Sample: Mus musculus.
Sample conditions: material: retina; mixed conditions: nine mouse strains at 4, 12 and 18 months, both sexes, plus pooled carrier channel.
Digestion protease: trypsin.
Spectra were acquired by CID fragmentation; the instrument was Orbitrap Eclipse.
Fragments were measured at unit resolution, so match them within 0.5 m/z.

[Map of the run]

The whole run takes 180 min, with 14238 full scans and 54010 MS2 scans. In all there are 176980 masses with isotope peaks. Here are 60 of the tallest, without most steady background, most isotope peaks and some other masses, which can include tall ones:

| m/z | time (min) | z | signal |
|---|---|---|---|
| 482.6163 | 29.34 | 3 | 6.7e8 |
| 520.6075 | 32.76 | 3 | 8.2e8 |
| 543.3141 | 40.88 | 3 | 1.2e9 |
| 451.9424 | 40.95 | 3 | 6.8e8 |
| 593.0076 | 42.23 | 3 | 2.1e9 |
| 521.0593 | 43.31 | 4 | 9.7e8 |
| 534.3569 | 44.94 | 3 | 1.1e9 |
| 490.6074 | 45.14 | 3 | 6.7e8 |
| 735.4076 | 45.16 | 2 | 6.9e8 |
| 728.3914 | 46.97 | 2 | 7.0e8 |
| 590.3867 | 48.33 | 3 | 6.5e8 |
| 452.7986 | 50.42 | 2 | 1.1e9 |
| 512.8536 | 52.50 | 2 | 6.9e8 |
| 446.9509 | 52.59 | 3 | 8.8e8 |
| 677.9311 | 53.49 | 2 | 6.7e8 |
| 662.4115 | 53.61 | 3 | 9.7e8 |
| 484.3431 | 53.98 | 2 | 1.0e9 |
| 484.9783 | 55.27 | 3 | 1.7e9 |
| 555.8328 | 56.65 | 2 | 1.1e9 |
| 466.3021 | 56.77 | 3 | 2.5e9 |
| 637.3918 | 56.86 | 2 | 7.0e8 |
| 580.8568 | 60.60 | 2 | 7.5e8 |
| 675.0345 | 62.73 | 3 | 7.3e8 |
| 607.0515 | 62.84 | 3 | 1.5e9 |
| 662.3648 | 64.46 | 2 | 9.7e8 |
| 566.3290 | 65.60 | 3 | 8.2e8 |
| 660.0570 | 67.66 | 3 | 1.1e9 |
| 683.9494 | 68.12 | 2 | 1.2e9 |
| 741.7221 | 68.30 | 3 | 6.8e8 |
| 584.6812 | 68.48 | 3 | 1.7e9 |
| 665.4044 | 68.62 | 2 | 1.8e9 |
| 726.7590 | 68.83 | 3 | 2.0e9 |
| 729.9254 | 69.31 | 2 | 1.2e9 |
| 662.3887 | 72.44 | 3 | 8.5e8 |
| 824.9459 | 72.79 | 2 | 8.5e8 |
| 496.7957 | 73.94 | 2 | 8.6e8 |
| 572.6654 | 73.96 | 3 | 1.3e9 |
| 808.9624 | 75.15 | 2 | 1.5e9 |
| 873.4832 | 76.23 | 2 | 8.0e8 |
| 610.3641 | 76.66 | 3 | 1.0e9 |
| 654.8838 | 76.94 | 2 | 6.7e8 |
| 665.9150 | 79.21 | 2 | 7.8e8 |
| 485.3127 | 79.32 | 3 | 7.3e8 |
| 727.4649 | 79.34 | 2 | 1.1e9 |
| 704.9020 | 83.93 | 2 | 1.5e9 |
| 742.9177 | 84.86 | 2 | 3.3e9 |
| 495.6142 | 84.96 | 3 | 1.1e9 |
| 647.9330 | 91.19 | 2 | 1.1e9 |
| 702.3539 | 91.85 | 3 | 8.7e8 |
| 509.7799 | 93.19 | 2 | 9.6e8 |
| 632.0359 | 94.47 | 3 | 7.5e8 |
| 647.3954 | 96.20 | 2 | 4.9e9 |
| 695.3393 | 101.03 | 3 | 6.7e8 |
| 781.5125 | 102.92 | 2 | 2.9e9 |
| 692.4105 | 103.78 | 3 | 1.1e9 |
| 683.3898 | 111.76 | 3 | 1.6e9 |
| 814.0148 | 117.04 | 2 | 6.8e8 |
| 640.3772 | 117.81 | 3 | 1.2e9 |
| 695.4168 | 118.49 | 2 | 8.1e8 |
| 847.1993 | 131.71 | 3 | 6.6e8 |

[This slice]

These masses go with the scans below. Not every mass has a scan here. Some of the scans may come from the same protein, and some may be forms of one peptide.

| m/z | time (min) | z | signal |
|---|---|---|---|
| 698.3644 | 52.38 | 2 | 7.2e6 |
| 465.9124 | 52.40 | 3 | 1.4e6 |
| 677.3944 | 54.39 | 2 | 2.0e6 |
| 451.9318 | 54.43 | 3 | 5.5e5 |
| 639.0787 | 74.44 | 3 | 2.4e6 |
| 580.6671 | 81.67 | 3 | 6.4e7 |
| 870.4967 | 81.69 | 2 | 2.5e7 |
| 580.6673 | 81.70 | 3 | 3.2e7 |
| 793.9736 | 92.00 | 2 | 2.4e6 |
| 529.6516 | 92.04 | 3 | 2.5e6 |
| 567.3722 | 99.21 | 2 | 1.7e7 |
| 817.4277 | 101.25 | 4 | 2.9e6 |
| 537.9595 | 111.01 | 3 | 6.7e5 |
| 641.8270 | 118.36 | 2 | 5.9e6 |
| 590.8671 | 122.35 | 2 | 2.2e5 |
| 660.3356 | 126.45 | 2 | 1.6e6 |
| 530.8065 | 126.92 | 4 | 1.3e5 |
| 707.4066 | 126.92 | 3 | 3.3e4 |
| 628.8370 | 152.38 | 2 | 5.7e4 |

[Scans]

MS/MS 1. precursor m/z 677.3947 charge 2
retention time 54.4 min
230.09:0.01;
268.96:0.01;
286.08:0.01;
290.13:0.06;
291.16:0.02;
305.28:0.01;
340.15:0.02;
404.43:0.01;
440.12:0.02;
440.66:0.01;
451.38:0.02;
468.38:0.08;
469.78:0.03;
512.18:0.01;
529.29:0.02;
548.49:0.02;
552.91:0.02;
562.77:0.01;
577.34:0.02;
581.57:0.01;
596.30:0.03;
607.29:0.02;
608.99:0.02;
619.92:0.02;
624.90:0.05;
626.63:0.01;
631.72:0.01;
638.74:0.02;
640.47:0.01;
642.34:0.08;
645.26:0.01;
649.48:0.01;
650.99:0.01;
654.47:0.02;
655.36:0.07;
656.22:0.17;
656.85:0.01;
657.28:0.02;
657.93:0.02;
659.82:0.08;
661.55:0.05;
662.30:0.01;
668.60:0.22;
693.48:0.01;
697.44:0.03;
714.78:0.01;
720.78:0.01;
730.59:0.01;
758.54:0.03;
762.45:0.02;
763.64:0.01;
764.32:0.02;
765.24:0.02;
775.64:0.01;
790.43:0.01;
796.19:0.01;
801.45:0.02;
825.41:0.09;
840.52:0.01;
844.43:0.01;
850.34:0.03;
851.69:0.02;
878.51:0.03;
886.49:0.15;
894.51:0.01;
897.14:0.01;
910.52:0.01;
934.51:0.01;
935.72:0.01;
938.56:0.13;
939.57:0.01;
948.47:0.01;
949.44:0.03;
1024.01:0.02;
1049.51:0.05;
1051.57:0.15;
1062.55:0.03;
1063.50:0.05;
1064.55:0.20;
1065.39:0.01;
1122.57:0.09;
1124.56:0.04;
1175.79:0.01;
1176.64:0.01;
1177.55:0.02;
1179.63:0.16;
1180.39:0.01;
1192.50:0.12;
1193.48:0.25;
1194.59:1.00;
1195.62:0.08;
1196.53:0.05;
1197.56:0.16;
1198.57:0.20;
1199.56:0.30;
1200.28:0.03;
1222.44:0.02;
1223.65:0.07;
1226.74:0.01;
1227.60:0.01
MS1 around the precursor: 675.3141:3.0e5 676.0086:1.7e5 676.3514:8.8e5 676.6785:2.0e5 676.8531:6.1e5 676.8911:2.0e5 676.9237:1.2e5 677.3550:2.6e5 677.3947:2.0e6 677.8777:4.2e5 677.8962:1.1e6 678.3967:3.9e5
Marked peaks:
529.29	y4
758.54	y6
886.49	y7
468.38	b1
596.30	b2
697.44	b3
825.41	b4
938.56	b5
1051.57	b6
1179.63	b7
668.60	p-H2O++
939.57	b5 isotope
Potential peptides:
1. [+304.2071]-YQTQLIQR - confident
Protein: Cytoplasmic dynein 1 heavy chain 1 (Dync1h1, Q9JHU4)

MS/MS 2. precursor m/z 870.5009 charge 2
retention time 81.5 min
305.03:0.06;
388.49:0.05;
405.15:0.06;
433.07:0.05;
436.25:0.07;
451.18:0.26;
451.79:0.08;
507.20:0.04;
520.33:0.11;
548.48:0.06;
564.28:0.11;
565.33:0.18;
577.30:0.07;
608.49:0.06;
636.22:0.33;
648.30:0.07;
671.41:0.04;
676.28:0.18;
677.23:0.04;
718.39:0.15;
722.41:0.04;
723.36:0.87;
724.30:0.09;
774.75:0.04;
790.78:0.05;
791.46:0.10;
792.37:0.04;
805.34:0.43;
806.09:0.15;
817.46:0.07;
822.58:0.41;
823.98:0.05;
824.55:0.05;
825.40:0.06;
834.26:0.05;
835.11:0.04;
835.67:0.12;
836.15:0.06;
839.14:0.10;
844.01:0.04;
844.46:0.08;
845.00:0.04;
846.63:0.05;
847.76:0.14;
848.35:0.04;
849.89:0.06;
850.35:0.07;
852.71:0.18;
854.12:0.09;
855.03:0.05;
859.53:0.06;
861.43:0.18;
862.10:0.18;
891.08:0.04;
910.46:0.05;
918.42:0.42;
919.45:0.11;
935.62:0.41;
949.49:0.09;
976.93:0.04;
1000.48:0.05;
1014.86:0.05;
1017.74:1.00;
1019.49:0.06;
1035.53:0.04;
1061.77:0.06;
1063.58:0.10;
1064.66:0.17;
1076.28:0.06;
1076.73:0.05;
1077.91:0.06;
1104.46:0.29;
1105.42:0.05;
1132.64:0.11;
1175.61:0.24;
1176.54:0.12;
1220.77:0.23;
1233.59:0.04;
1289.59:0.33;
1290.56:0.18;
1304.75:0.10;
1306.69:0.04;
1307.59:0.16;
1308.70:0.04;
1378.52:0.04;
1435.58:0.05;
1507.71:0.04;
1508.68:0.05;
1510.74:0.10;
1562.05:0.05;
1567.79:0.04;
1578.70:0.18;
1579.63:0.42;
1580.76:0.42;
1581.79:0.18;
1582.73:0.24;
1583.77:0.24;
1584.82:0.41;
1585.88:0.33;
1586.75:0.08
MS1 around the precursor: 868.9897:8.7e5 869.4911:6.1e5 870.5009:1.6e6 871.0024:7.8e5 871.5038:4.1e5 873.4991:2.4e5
Marked peaks:
451.18	y1
565.33	y2
636.22	y3
822.58	y4
935.62	y5
1064.66	y6
1220.77	y8
1307.59	y9
520.33	b3
577.30	b4
676.28	b5
805.34	b6
918.42	b7
1104.46	b8
1175.61	b9
1289.59	b10
405.15	a2
648.30	a5
861.43	p-H2O++
677.23	b5 isotope
919.45	b7 isotope
1105.42	b8 isotope
1176.54	b9 isotope
1290.56	b10 isotope
1308.70	y9 isotope
Potential peptides:
1. [+304.2071]-GASGVELWANK[+304.2071] - confident
Protein: Inositol polyphosphate 1-phosphatase (Inpp1, P49442)

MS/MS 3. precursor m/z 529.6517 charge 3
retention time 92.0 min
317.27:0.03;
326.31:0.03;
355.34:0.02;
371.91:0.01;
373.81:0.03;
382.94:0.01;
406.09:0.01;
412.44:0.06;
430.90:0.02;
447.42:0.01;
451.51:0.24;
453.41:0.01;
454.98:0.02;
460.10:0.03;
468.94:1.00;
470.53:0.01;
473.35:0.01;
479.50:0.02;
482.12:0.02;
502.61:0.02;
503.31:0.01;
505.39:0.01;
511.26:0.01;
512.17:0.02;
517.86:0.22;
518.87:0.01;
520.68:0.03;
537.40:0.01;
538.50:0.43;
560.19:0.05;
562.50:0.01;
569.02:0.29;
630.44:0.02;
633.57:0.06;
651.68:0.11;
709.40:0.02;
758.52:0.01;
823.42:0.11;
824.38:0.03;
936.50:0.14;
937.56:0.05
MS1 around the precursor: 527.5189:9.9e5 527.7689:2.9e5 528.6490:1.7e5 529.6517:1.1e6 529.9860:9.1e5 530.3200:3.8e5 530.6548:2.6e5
Marked peaks:
451.51	y1
538.50	y2
651.68	y3
326.31	y3++
823.42	b5
412.44	b5++
936.50	b6
468.94	b6++
569.02	b8++
633.57	y3-H2O
373.81	y4-H2O++
460.10	b6-H2O++
824.38	b5 isotope
937.56	b6 isotope
Potential peptides:
1. [+304.2071]-AEGFNLLSK[+304.2071] - confident
Protein: Putative nucleotidyltransferase MAB21L1 (Mab21l1, O70299) (or a close relative)

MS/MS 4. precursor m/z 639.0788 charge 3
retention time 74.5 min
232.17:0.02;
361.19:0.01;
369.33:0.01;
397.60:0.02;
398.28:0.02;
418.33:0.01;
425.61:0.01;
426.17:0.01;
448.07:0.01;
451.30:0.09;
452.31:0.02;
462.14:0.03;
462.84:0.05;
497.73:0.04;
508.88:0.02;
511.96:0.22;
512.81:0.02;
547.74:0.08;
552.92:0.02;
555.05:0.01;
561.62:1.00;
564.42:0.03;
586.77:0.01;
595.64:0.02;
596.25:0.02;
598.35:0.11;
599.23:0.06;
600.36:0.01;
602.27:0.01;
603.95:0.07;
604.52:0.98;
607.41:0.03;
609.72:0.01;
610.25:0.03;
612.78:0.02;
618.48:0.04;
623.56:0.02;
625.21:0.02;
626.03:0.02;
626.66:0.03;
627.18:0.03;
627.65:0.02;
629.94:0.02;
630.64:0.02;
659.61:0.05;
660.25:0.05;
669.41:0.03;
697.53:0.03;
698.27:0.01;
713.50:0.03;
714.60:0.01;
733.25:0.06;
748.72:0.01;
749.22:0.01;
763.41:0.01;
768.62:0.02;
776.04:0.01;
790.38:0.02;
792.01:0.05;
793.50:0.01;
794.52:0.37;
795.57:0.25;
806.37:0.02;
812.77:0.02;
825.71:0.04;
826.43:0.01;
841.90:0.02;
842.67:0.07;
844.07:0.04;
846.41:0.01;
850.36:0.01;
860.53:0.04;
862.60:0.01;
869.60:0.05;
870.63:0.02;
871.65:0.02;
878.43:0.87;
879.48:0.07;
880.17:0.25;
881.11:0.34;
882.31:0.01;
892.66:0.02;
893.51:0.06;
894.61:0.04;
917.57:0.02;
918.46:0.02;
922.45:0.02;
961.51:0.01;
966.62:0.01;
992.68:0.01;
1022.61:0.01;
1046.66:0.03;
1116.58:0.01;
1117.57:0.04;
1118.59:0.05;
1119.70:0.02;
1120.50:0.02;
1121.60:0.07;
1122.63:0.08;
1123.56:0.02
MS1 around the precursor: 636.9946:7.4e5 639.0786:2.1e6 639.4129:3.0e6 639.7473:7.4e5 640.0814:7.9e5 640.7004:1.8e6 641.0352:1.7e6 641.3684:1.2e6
Marked peaks:
451.30	y1
598.35	y2
697.53	y3
893.51	y5
511.96	b4++
659.61	b7++
561.62	b5++ or y7++
794.52	y4 or b2
452.31	y1 isotope
599.23	y2 isotope
894.61	y5 isotope
Potential peptides:
1. [+304.2071]-K[+304.2071]GEVVPVFK[+304.2071] - confident
Protein: Bardet-Biedl syndrome 7 protein homolog (Bbs7, B1ATV5)

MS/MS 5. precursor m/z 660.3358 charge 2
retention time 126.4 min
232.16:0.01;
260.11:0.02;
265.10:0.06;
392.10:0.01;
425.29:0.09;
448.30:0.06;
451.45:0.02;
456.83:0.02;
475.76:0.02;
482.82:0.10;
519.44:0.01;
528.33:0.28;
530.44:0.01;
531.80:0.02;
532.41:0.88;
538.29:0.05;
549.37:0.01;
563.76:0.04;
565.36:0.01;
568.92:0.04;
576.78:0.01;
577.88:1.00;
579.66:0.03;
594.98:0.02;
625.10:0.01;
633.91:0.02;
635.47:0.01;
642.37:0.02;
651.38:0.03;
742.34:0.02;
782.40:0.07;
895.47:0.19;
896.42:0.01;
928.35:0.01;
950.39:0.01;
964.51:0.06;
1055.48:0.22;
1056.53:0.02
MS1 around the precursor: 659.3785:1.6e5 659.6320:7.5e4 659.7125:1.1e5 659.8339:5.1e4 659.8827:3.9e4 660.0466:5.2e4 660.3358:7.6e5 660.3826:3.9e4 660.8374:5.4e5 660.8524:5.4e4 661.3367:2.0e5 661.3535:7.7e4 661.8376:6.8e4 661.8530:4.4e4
Marked peaks:
265.10	y2
425.29	y3
538.29	y4
742.34	y6
782.40	b5
895.47	b6
1055.48	b7
651.38	p-H2O++
896.42	b6 isotope
1056.53	b7 isotope
Potential peptides:
1. [+304.2071]-SGEGFLC[+57.0215]VF - confident
Protein: Ras-related protein Ral-A (Rala, P63321)

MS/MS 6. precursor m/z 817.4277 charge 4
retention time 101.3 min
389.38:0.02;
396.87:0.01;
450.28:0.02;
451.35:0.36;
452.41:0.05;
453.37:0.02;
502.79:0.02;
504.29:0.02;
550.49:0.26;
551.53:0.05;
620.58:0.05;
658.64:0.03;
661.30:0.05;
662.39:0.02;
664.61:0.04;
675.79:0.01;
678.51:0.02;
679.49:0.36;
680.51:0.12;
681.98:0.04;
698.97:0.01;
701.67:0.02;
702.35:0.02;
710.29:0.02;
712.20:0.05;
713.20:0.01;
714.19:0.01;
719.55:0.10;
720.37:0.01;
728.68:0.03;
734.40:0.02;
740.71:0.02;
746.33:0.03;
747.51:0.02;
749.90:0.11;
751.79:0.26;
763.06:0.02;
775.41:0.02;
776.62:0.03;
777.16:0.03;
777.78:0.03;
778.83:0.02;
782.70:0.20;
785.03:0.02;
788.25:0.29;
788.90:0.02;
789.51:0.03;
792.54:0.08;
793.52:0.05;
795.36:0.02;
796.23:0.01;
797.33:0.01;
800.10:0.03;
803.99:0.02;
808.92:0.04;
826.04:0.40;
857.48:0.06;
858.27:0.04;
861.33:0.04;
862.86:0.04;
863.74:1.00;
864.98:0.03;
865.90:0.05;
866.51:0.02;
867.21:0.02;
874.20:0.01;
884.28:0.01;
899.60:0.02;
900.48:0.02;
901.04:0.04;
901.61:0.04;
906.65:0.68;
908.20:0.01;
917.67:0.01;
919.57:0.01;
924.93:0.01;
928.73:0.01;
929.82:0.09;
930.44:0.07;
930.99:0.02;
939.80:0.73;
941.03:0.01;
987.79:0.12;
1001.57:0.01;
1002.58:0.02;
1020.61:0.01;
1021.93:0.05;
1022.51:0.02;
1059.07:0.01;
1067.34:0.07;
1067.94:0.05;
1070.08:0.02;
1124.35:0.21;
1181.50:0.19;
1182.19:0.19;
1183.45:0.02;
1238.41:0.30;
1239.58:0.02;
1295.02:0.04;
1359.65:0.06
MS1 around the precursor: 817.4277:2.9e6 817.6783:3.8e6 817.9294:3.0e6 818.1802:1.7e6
Marked peaks:
451.35	y1
550.49	y2
679.49	y3
792.54	y4
826.04	y11++
751.79	b11++
808.92	b12++
865.90	b13++
929.82	b14++
987.79	b15++
1124.35	b17++
1181.50	b18++
1238.41	b19++
452.41	y1 isotope
551.53	y2 isotope
680.51	y3 isotope
793.52	y4 isotope
Potential peptides:
1. [+304.2071]-EGLGVNEVHYVDNQDC[+57.0215]IDLIEVK[+304.2071] - confident
Protein: Unconventional myosin-VI (Myo6, Q64331)

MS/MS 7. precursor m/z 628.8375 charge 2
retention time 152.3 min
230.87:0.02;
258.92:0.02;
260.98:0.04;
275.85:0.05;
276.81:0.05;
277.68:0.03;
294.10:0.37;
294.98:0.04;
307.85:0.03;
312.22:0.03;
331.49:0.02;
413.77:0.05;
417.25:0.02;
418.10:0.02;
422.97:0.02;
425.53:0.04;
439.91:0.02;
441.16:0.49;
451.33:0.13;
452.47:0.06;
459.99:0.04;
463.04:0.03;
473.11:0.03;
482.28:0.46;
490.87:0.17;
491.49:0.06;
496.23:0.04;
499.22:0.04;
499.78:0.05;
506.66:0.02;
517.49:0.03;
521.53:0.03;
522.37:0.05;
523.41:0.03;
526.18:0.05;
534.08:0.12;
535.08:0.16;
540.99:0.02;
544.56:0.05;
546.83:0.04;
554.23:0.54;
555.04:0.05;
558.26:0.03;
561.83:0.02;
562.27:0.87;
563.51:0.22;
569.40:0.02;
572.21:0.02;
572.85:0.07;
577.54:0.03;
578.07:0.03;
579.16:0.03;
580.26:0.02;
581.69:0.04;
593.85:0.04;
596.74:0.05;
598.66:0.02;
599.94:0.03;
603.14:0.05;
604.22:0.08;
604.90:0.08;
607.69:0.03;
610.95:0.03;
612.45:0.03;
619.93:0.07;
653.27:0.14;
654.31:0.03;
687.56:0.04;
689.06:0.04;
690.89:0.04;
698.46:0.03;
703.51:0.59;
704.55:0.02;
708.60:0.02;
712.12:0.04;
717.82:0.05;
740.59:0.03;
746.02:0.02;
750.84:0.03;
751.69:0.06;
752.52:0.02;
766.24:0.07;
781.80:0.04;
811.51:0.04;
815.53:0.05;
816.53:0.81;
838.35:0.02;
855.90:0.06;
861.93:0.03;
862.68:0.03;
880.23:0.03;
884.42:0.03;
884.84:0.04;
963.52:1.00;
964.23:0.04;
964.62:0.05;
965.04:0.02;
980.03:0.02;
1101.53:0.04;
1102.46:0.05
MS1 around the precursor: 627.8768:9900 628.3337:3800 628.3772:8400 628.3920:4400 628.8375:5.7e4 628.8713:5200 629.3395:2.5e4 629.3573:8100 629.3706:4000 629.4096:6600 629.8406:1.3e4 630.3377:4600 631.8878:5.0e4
Marked peaks:
294.10	y2
441.16	y3
554.23	y4
653.27	y5
703.51	b3
816.53	b4
963.52	b5
555.04	y4 isotope
654.31	y5 isotope
704.55	b3 isotope
Potential peptides:
1. [+304.2071]-WLVLFC[+57.0215]D - fairly confident
Protein: Cytoplasmic dynein 1 heavy chain 1 (Dync1h1, Q9JHU4)

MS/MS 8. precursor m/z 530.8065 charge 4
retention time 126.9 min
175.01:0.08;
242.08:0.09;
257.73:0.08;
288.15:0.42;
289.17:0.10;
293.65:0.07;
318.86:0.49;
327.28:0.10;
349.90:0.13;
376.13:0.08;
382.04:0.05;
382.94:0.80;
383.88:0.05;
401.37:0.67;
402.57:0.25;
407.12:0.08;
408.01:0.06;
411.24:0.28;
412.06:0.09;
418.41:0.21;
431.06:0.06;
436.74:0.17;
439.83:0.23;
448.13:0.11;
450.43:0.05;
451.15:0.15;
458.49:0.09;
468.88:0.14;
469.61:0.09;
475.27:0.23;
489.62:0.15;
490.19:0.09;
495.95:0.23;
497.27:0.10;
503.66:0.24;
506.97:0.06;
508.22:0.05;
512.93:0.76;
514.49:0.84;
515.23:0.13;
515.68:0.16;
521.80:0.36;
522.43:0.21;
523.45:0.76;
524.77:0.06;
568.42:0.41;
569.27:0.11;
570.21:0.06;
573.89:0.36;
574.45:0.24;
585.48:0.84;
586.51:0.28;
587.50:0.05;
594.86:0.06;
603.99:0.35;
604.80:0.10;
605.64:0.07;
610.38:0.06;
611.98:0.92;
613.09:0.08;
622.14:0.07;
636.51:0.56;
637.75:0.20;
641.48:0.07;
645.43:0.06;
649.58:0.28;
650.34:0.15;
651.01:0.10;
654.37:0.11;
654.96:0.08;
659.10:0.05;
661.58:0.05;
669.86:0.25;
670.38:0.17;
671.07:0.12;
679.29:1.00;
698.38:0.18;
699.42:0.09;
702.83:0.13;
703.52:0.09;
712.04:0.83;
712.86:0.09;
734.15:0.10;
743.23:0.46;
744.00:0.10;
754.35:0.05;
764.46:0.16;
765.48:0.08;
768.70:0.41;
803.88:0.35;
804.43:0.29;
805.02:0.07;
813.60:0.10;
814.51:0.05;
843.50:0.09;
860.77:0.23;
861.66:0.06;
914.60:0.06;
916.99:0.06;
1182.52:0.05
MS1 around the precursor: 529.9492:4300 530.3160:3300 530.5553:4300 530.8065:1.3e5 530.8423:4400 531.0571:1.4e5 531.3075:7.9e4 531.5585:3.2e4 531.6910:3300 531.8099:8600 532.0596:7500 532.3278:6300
Marked peaks:
288.15	y2
401.37	y3
514.49	y4
257.73	y4++
585.48	y5
349.90	y6++
813.60	y7
914.60	y8
622.14	y11++
679.29	y13++
743.23	y14++
523.45	b2
636.51	b3
764.46	b4
382.94	b4++
568.42	b8++
603.99	b9++
654.37	b10++
712.04	b11++
768.70	b12++
803.88	b13++
860.77	b14++
916.99	b15++
641.48	y12-H2O++
734.15	y14-H2O++
594.86	b9-H2O++
645.43	b10-H2O++
586.51	y5 isotope
765.48	b4 isotope
814.51	y7 isotope
Potential peptides:
1. [+304.2071]-AFLQGGQEATDIALLLR - confident
Protein: Dynactin subunit 1 (Dctn1, O08788)

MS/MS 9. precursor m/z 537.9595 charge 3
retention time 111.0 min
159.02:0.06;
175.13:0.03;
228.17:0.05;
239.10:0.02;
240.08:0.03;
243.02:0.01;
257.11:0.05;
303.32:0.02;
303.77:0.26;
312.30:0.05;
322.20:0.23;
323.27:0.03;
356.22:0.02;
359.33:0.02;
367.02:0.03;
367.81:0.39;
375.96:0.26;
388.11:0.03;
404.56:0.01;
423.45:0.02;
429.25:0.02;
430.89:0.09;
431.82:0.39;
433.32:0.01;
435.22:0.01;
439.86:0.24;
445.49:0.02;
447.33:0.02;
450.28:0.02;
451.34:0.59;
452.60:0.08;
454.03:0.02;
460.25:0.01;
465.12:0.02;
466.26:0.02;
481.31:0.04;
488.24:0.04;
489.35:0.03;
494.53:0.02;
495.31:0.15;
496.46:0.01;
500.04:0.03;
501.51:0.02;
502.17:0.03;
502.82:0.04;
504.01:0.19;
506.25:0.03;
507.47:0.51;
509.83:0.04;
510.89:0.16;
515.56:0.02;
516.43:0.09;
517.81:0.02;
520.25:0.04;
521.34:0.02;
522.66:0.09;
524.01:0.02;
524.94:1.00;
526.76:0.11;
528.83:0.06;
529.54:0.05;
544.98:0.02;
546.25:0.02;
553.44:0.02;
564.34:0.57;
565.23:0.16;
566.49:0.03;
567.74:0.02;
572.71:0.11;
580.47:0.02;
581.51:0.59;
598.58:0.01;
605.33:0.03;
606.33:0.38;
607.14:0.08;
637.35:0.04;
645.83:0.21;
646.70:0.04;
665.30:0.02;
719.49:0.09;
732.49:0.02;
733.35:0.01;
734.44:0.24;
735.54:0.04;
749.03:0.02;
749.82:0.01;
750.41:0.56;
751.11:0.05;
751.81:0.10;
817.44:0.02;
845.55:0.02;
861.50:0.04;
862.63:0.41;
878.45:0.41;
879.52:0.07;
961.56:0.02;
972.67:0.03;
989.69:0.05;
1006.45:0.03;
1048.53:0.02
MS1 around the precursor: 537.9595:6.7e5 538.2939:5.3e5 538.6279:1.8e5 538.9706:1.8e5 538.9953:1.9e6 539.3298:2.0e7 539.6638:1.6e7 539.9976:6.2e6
Marked peaks:
175.13	y1
322.20	y2
451.34	y3
564.34	y4
750.41	y5
375.96	y5++
878.45	y6
439.86	y6++
1006.45	y7
504.01	y7++
553.44	y8++
507.47	b2
606.33	b3
303.77	b3++
734.44	b4
862.63	b5
431.82	b5++
1048.53	b6
524.94	b6++
581.51	b7++
645.83	b8++
719.49	b9++
430.89	y6-H2O++
159.02	imm W
565.23	y4 isotope
607.14	b3 isotope
735.54	b4 isotope
879.52	y6 isotope
Potential peptides:
1. [+304.2071]-AMVQQWLEFR - confident
Protein: Eukaryotic translation elongation factor 1 epsilon-1 (Eef1e1, Q9D1M4)

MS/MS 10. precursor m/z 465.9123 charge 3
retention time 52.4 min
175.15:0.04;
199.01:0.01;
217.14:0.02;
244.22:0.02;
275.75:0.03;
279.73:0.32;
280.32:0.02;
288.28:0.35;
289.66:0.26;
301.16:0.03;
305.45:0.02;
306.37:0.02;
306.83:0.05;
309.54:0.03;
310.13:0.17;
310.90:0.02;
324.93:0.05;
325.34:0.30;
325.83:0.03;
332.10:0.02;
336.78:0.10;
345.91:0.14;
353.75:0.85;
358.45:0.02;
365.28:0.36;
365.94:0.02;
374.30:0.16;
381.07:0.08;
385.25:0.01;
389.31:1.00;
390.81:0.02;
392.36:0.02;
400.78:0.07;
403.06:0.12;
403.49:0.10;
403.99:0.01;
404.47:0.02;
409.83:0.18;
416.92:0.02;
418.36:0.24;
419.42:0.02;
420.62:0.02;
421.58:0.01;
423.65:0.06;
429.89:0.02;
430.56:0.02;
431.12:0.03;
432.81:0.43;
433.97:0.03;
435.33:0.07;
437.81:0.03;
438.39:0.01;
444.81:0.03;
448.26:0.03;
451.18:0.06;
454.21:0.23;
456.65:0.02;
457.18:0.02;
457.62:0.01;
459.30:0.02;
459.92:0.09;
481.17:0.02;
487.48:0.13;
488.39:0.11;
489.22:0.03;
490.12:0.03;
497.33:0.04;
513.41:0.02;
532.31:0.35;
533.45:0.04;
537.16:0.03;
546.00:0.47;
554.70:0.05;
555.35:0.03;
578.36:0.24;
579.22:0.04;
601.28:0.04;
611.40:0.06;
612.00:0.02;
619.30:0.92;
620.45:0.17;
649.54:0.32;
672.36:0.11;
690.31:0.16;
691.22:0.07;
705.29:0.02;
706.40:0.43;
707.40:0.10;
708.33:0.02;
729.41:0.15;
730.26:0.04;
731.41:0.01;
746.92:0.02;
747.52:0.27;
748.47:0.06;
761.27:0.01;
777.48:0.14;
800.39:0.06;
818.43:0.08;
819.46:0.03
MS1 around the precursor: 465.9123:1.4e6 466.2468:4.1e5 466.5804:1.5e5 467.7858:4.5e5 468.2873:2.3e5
Marked peaks:
175.15	y1
288.28	y2
532.31	y4
619.30	y5
310.13	y5++
690.31	y6
345.91	y6++
747.52	y7
374.30	y7++
818.43	y8
409.83	y8++
418.36	b1
578.36	b2
289.66	b2++
649.54	b3
325.34	b3++
706.40	b4
353.75	b4++
777.48	b5
389.31	b5++
432.81	b6++
497.33	b7++
611.40	b9++
672.36	y6-H2O
336.78	y6-H2O++
729.41	y7-H2O
546.00	b8-H2O++
459.92	p-H2O+++
419.42	b1 isotope
533.45	y4 isotope
579.22	b2 isotope
620.45	y5 isotope
691.22	y6 isotope
707.40	b4 isotope
730.26	y7-H2O isotope
748.47	y7 isotope
819.46	y8 isotope
Potential peptides:
1. [+304.2071]-LC[+57.0215]AGASEDIR - confident
Protein: Unconventional myosin-VI (Myo6, Q64331)

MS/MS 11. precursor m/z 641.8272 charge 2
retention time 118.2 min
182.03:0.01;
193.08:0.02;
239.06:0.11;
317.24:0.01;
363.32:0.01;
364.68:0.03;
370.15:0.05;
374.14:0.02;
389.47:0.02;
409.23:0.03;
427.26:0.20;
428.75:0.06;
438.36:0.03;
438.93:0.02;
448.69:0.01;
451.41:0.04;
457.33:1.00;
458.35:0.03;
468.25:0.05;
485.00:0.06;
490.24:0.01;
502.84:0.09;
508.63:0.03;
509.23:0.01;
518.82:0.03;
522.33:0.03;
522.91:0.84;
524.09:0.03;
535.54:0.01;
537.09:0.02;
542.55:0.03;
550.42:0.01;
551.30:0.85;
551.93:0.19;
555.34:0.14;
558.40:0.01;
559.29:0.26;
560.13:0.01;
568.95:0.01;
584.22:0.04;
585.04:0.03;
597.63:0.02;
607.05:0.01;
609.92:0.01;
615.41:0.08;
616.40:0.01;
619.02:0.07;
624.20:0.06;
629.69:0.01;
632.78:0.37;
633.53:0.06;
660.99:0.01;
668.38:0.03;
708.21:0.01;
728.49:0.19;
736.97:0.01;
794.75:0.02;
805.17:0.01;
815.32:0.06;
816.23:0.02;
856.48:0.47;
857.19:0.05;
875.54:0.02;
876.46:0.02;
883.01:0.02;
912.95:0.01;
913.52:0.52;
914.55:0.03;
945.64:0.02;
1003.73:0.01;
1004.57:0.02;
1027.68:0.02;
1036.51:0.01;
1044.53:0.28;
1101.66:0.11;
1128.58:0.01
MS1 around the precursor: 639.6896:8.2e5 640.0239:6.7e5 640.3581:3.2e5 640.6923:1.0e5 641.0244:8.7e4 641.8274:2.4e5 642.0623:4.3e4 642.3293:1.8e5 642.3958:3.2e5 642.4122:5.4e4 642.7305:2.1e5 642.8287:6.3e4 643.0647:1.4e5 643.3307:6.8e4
Marked peaks:
239.06	y2
370.15	y3
427.26	y4
555.34	y5
668.38	y6
815.32	y7
468.25	b1
615.41	b2
728.49	b3
856.48	b4
913.52	b5
1044.53	b6
1101.66	b7
409.23	y4-H2O
632.78	p-H2O++
616.40	b2 isotope
816.23	y7 isotope
914.55	b5 isotope
Potential peptides:
1. [+304.2071]-YFLQGMGY - confident
Protein: Protein NDRG2 (Ndrg2, Q9QYG0) (or a close relative)

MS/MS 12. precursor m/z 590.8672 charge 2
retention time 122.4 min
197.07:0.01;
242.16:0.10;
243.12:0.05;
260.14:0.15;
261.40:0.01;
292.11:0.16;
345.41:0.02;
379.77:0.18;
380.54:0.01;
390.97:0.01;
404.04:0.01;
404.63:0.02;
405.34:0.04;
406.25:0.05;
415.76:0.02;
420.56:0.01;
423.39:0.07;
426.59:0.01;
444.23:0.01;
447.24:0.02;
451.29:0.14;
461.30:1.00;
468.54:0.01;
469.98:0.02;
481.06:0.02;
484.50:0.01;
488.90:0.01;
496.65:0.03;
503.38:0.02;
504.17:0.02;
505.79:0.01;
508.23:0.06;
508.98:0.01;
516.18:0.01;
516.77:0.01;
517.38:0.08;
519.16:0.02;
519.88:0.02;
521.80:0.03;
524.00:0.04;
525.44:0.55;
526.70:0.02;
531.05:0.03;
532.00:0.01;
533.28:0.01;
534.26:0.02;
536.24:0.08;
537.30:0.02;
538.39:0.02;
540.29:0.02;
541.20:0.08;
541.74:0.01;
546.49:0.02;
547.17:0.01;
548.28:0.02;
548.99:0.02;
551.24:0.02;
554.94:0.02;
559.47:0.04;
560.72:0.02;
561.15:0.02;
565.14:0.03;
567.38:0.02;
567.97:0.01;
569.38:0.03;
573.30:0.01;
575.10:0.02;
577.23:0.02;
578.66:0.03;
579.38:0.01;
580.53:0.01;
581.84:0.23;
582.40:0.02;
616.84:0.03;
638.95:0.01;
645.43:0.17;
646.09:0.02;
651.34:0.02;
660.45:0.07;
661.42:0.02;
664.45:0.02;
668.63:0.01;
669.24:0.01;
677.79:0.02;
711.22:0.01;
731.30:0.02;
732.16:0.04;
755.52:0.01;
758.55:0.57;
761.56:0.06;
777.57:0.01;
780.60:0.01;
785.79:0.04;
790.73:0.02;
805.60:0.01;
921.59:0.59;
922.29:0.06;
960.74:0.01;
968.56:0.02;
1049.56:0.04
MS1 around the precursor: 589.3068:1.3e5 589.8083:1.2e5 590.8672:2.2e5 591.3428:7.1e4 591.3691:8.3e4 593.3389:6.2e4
Marked peaks:
260.14	y2
536.24	y4
664.45	y5
517.38	b2
645.43	b3
758.55	b4
921.59	b5
1049.56	b6
242.16	y2-H2O
406.25	y3-NH3
581.84	p-H2O++
537.30	y4 isotope
Potential peptides:
1. [+304.2071]-VLQLYQI - confident
Protein: Cytoplasmic dynein 1 heavy chain 1 (Dync1h1, Q9JHU4)

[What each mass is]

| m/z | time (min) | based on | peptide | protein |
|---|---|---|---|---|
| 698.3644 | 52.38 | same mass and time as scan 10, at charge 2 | [+304.2071]-LC[+57.0215]AGASEDIR | Myo6 |
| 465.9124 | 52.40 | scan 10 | [+304.2071]-LC[+57.0215]AGASEDIR | Myo6 |
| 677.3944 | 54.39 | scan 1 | [+304.2071]-YQTQLIQR | Dync1h1 |
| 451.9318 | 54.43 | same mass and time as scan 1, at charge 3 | [+304.2071]-YQTQLIQR | Dync1h1 |
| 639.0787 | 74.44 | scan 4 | [+304.2071]-K[+304.2071]GEVVPVFK[+304.2071] | Bbs7 |
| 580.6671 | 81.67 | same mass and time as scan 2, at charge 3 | [+304.2071]-GASGVELWANK[+304.2071] | Inpp1 |
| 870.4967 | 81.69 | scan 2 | [+304.2071]-GASGVELWANK[+304.2071] | Inpp1 |
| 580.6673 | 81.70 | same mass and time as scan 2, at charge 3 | [+304.2071]-GASGVELWANK[+304.2071] | Inpp1 |
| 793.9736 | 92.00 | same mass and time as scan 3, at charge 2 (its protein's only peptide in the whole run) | [+304.2071]-AEGFNLLSK[+304.2071] | Mab21l1 (or a close relative) (rests on one peptide) |
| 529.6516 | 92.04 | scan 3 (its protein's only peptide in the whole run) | [+304.2071]-AEGFNLLSK[+304.2071] | Mab21l1 (or a close relative) (rests on one peptide) |
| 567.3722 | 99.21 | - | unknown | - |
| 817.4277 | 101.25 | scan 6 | [+304.2071]-EGLGVNEVHYVDNQDC[+57.0215]IDLIEVK[+304.2071] | Myo6 |
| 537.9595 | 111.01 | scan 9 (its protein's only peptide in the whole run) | [+304.2071]-AMVQQWLEFR | Eef1e1 (rests on one peptide) |
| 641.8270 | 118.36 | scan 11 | [+304.2071]-YFLQGMGY | Ndrg2 (or a close relative) |
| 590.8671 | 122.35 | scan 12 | [+304.2071]-VLQLYQI | Dync1h1 |
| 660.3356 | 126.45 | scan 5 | [+304.2071]-SGEGFLC[+57.0215]VF | Rala |
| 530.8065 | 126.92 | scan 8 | [+304.2071]-AFLQGGQEATDIALLLR | Dctn1 |
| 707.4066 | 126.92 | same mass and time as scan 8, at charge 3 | [+304.2071]-AFLQGGQEATDIALLLR | Dctn1 |
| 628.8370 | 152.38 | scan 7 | [+304.2071]-WLVLFC[+57.0215]D | Dync1h1 |

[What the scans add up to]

- Scans 1, 7 and 12: 3 peptides of Cytoplasmic dynein 1 heavy chain 1 (Dync1h1, Q9JHU4). These scans cover residues 602-609, 2205-2211 and 2656-2662 of its 4644 residues.
- Scans 6 and 10: 2 peptides of Unconventional myosin-VI (Myo6, Q64331). These scans cover residues 251-260 and 499-521 of its 1262 residues.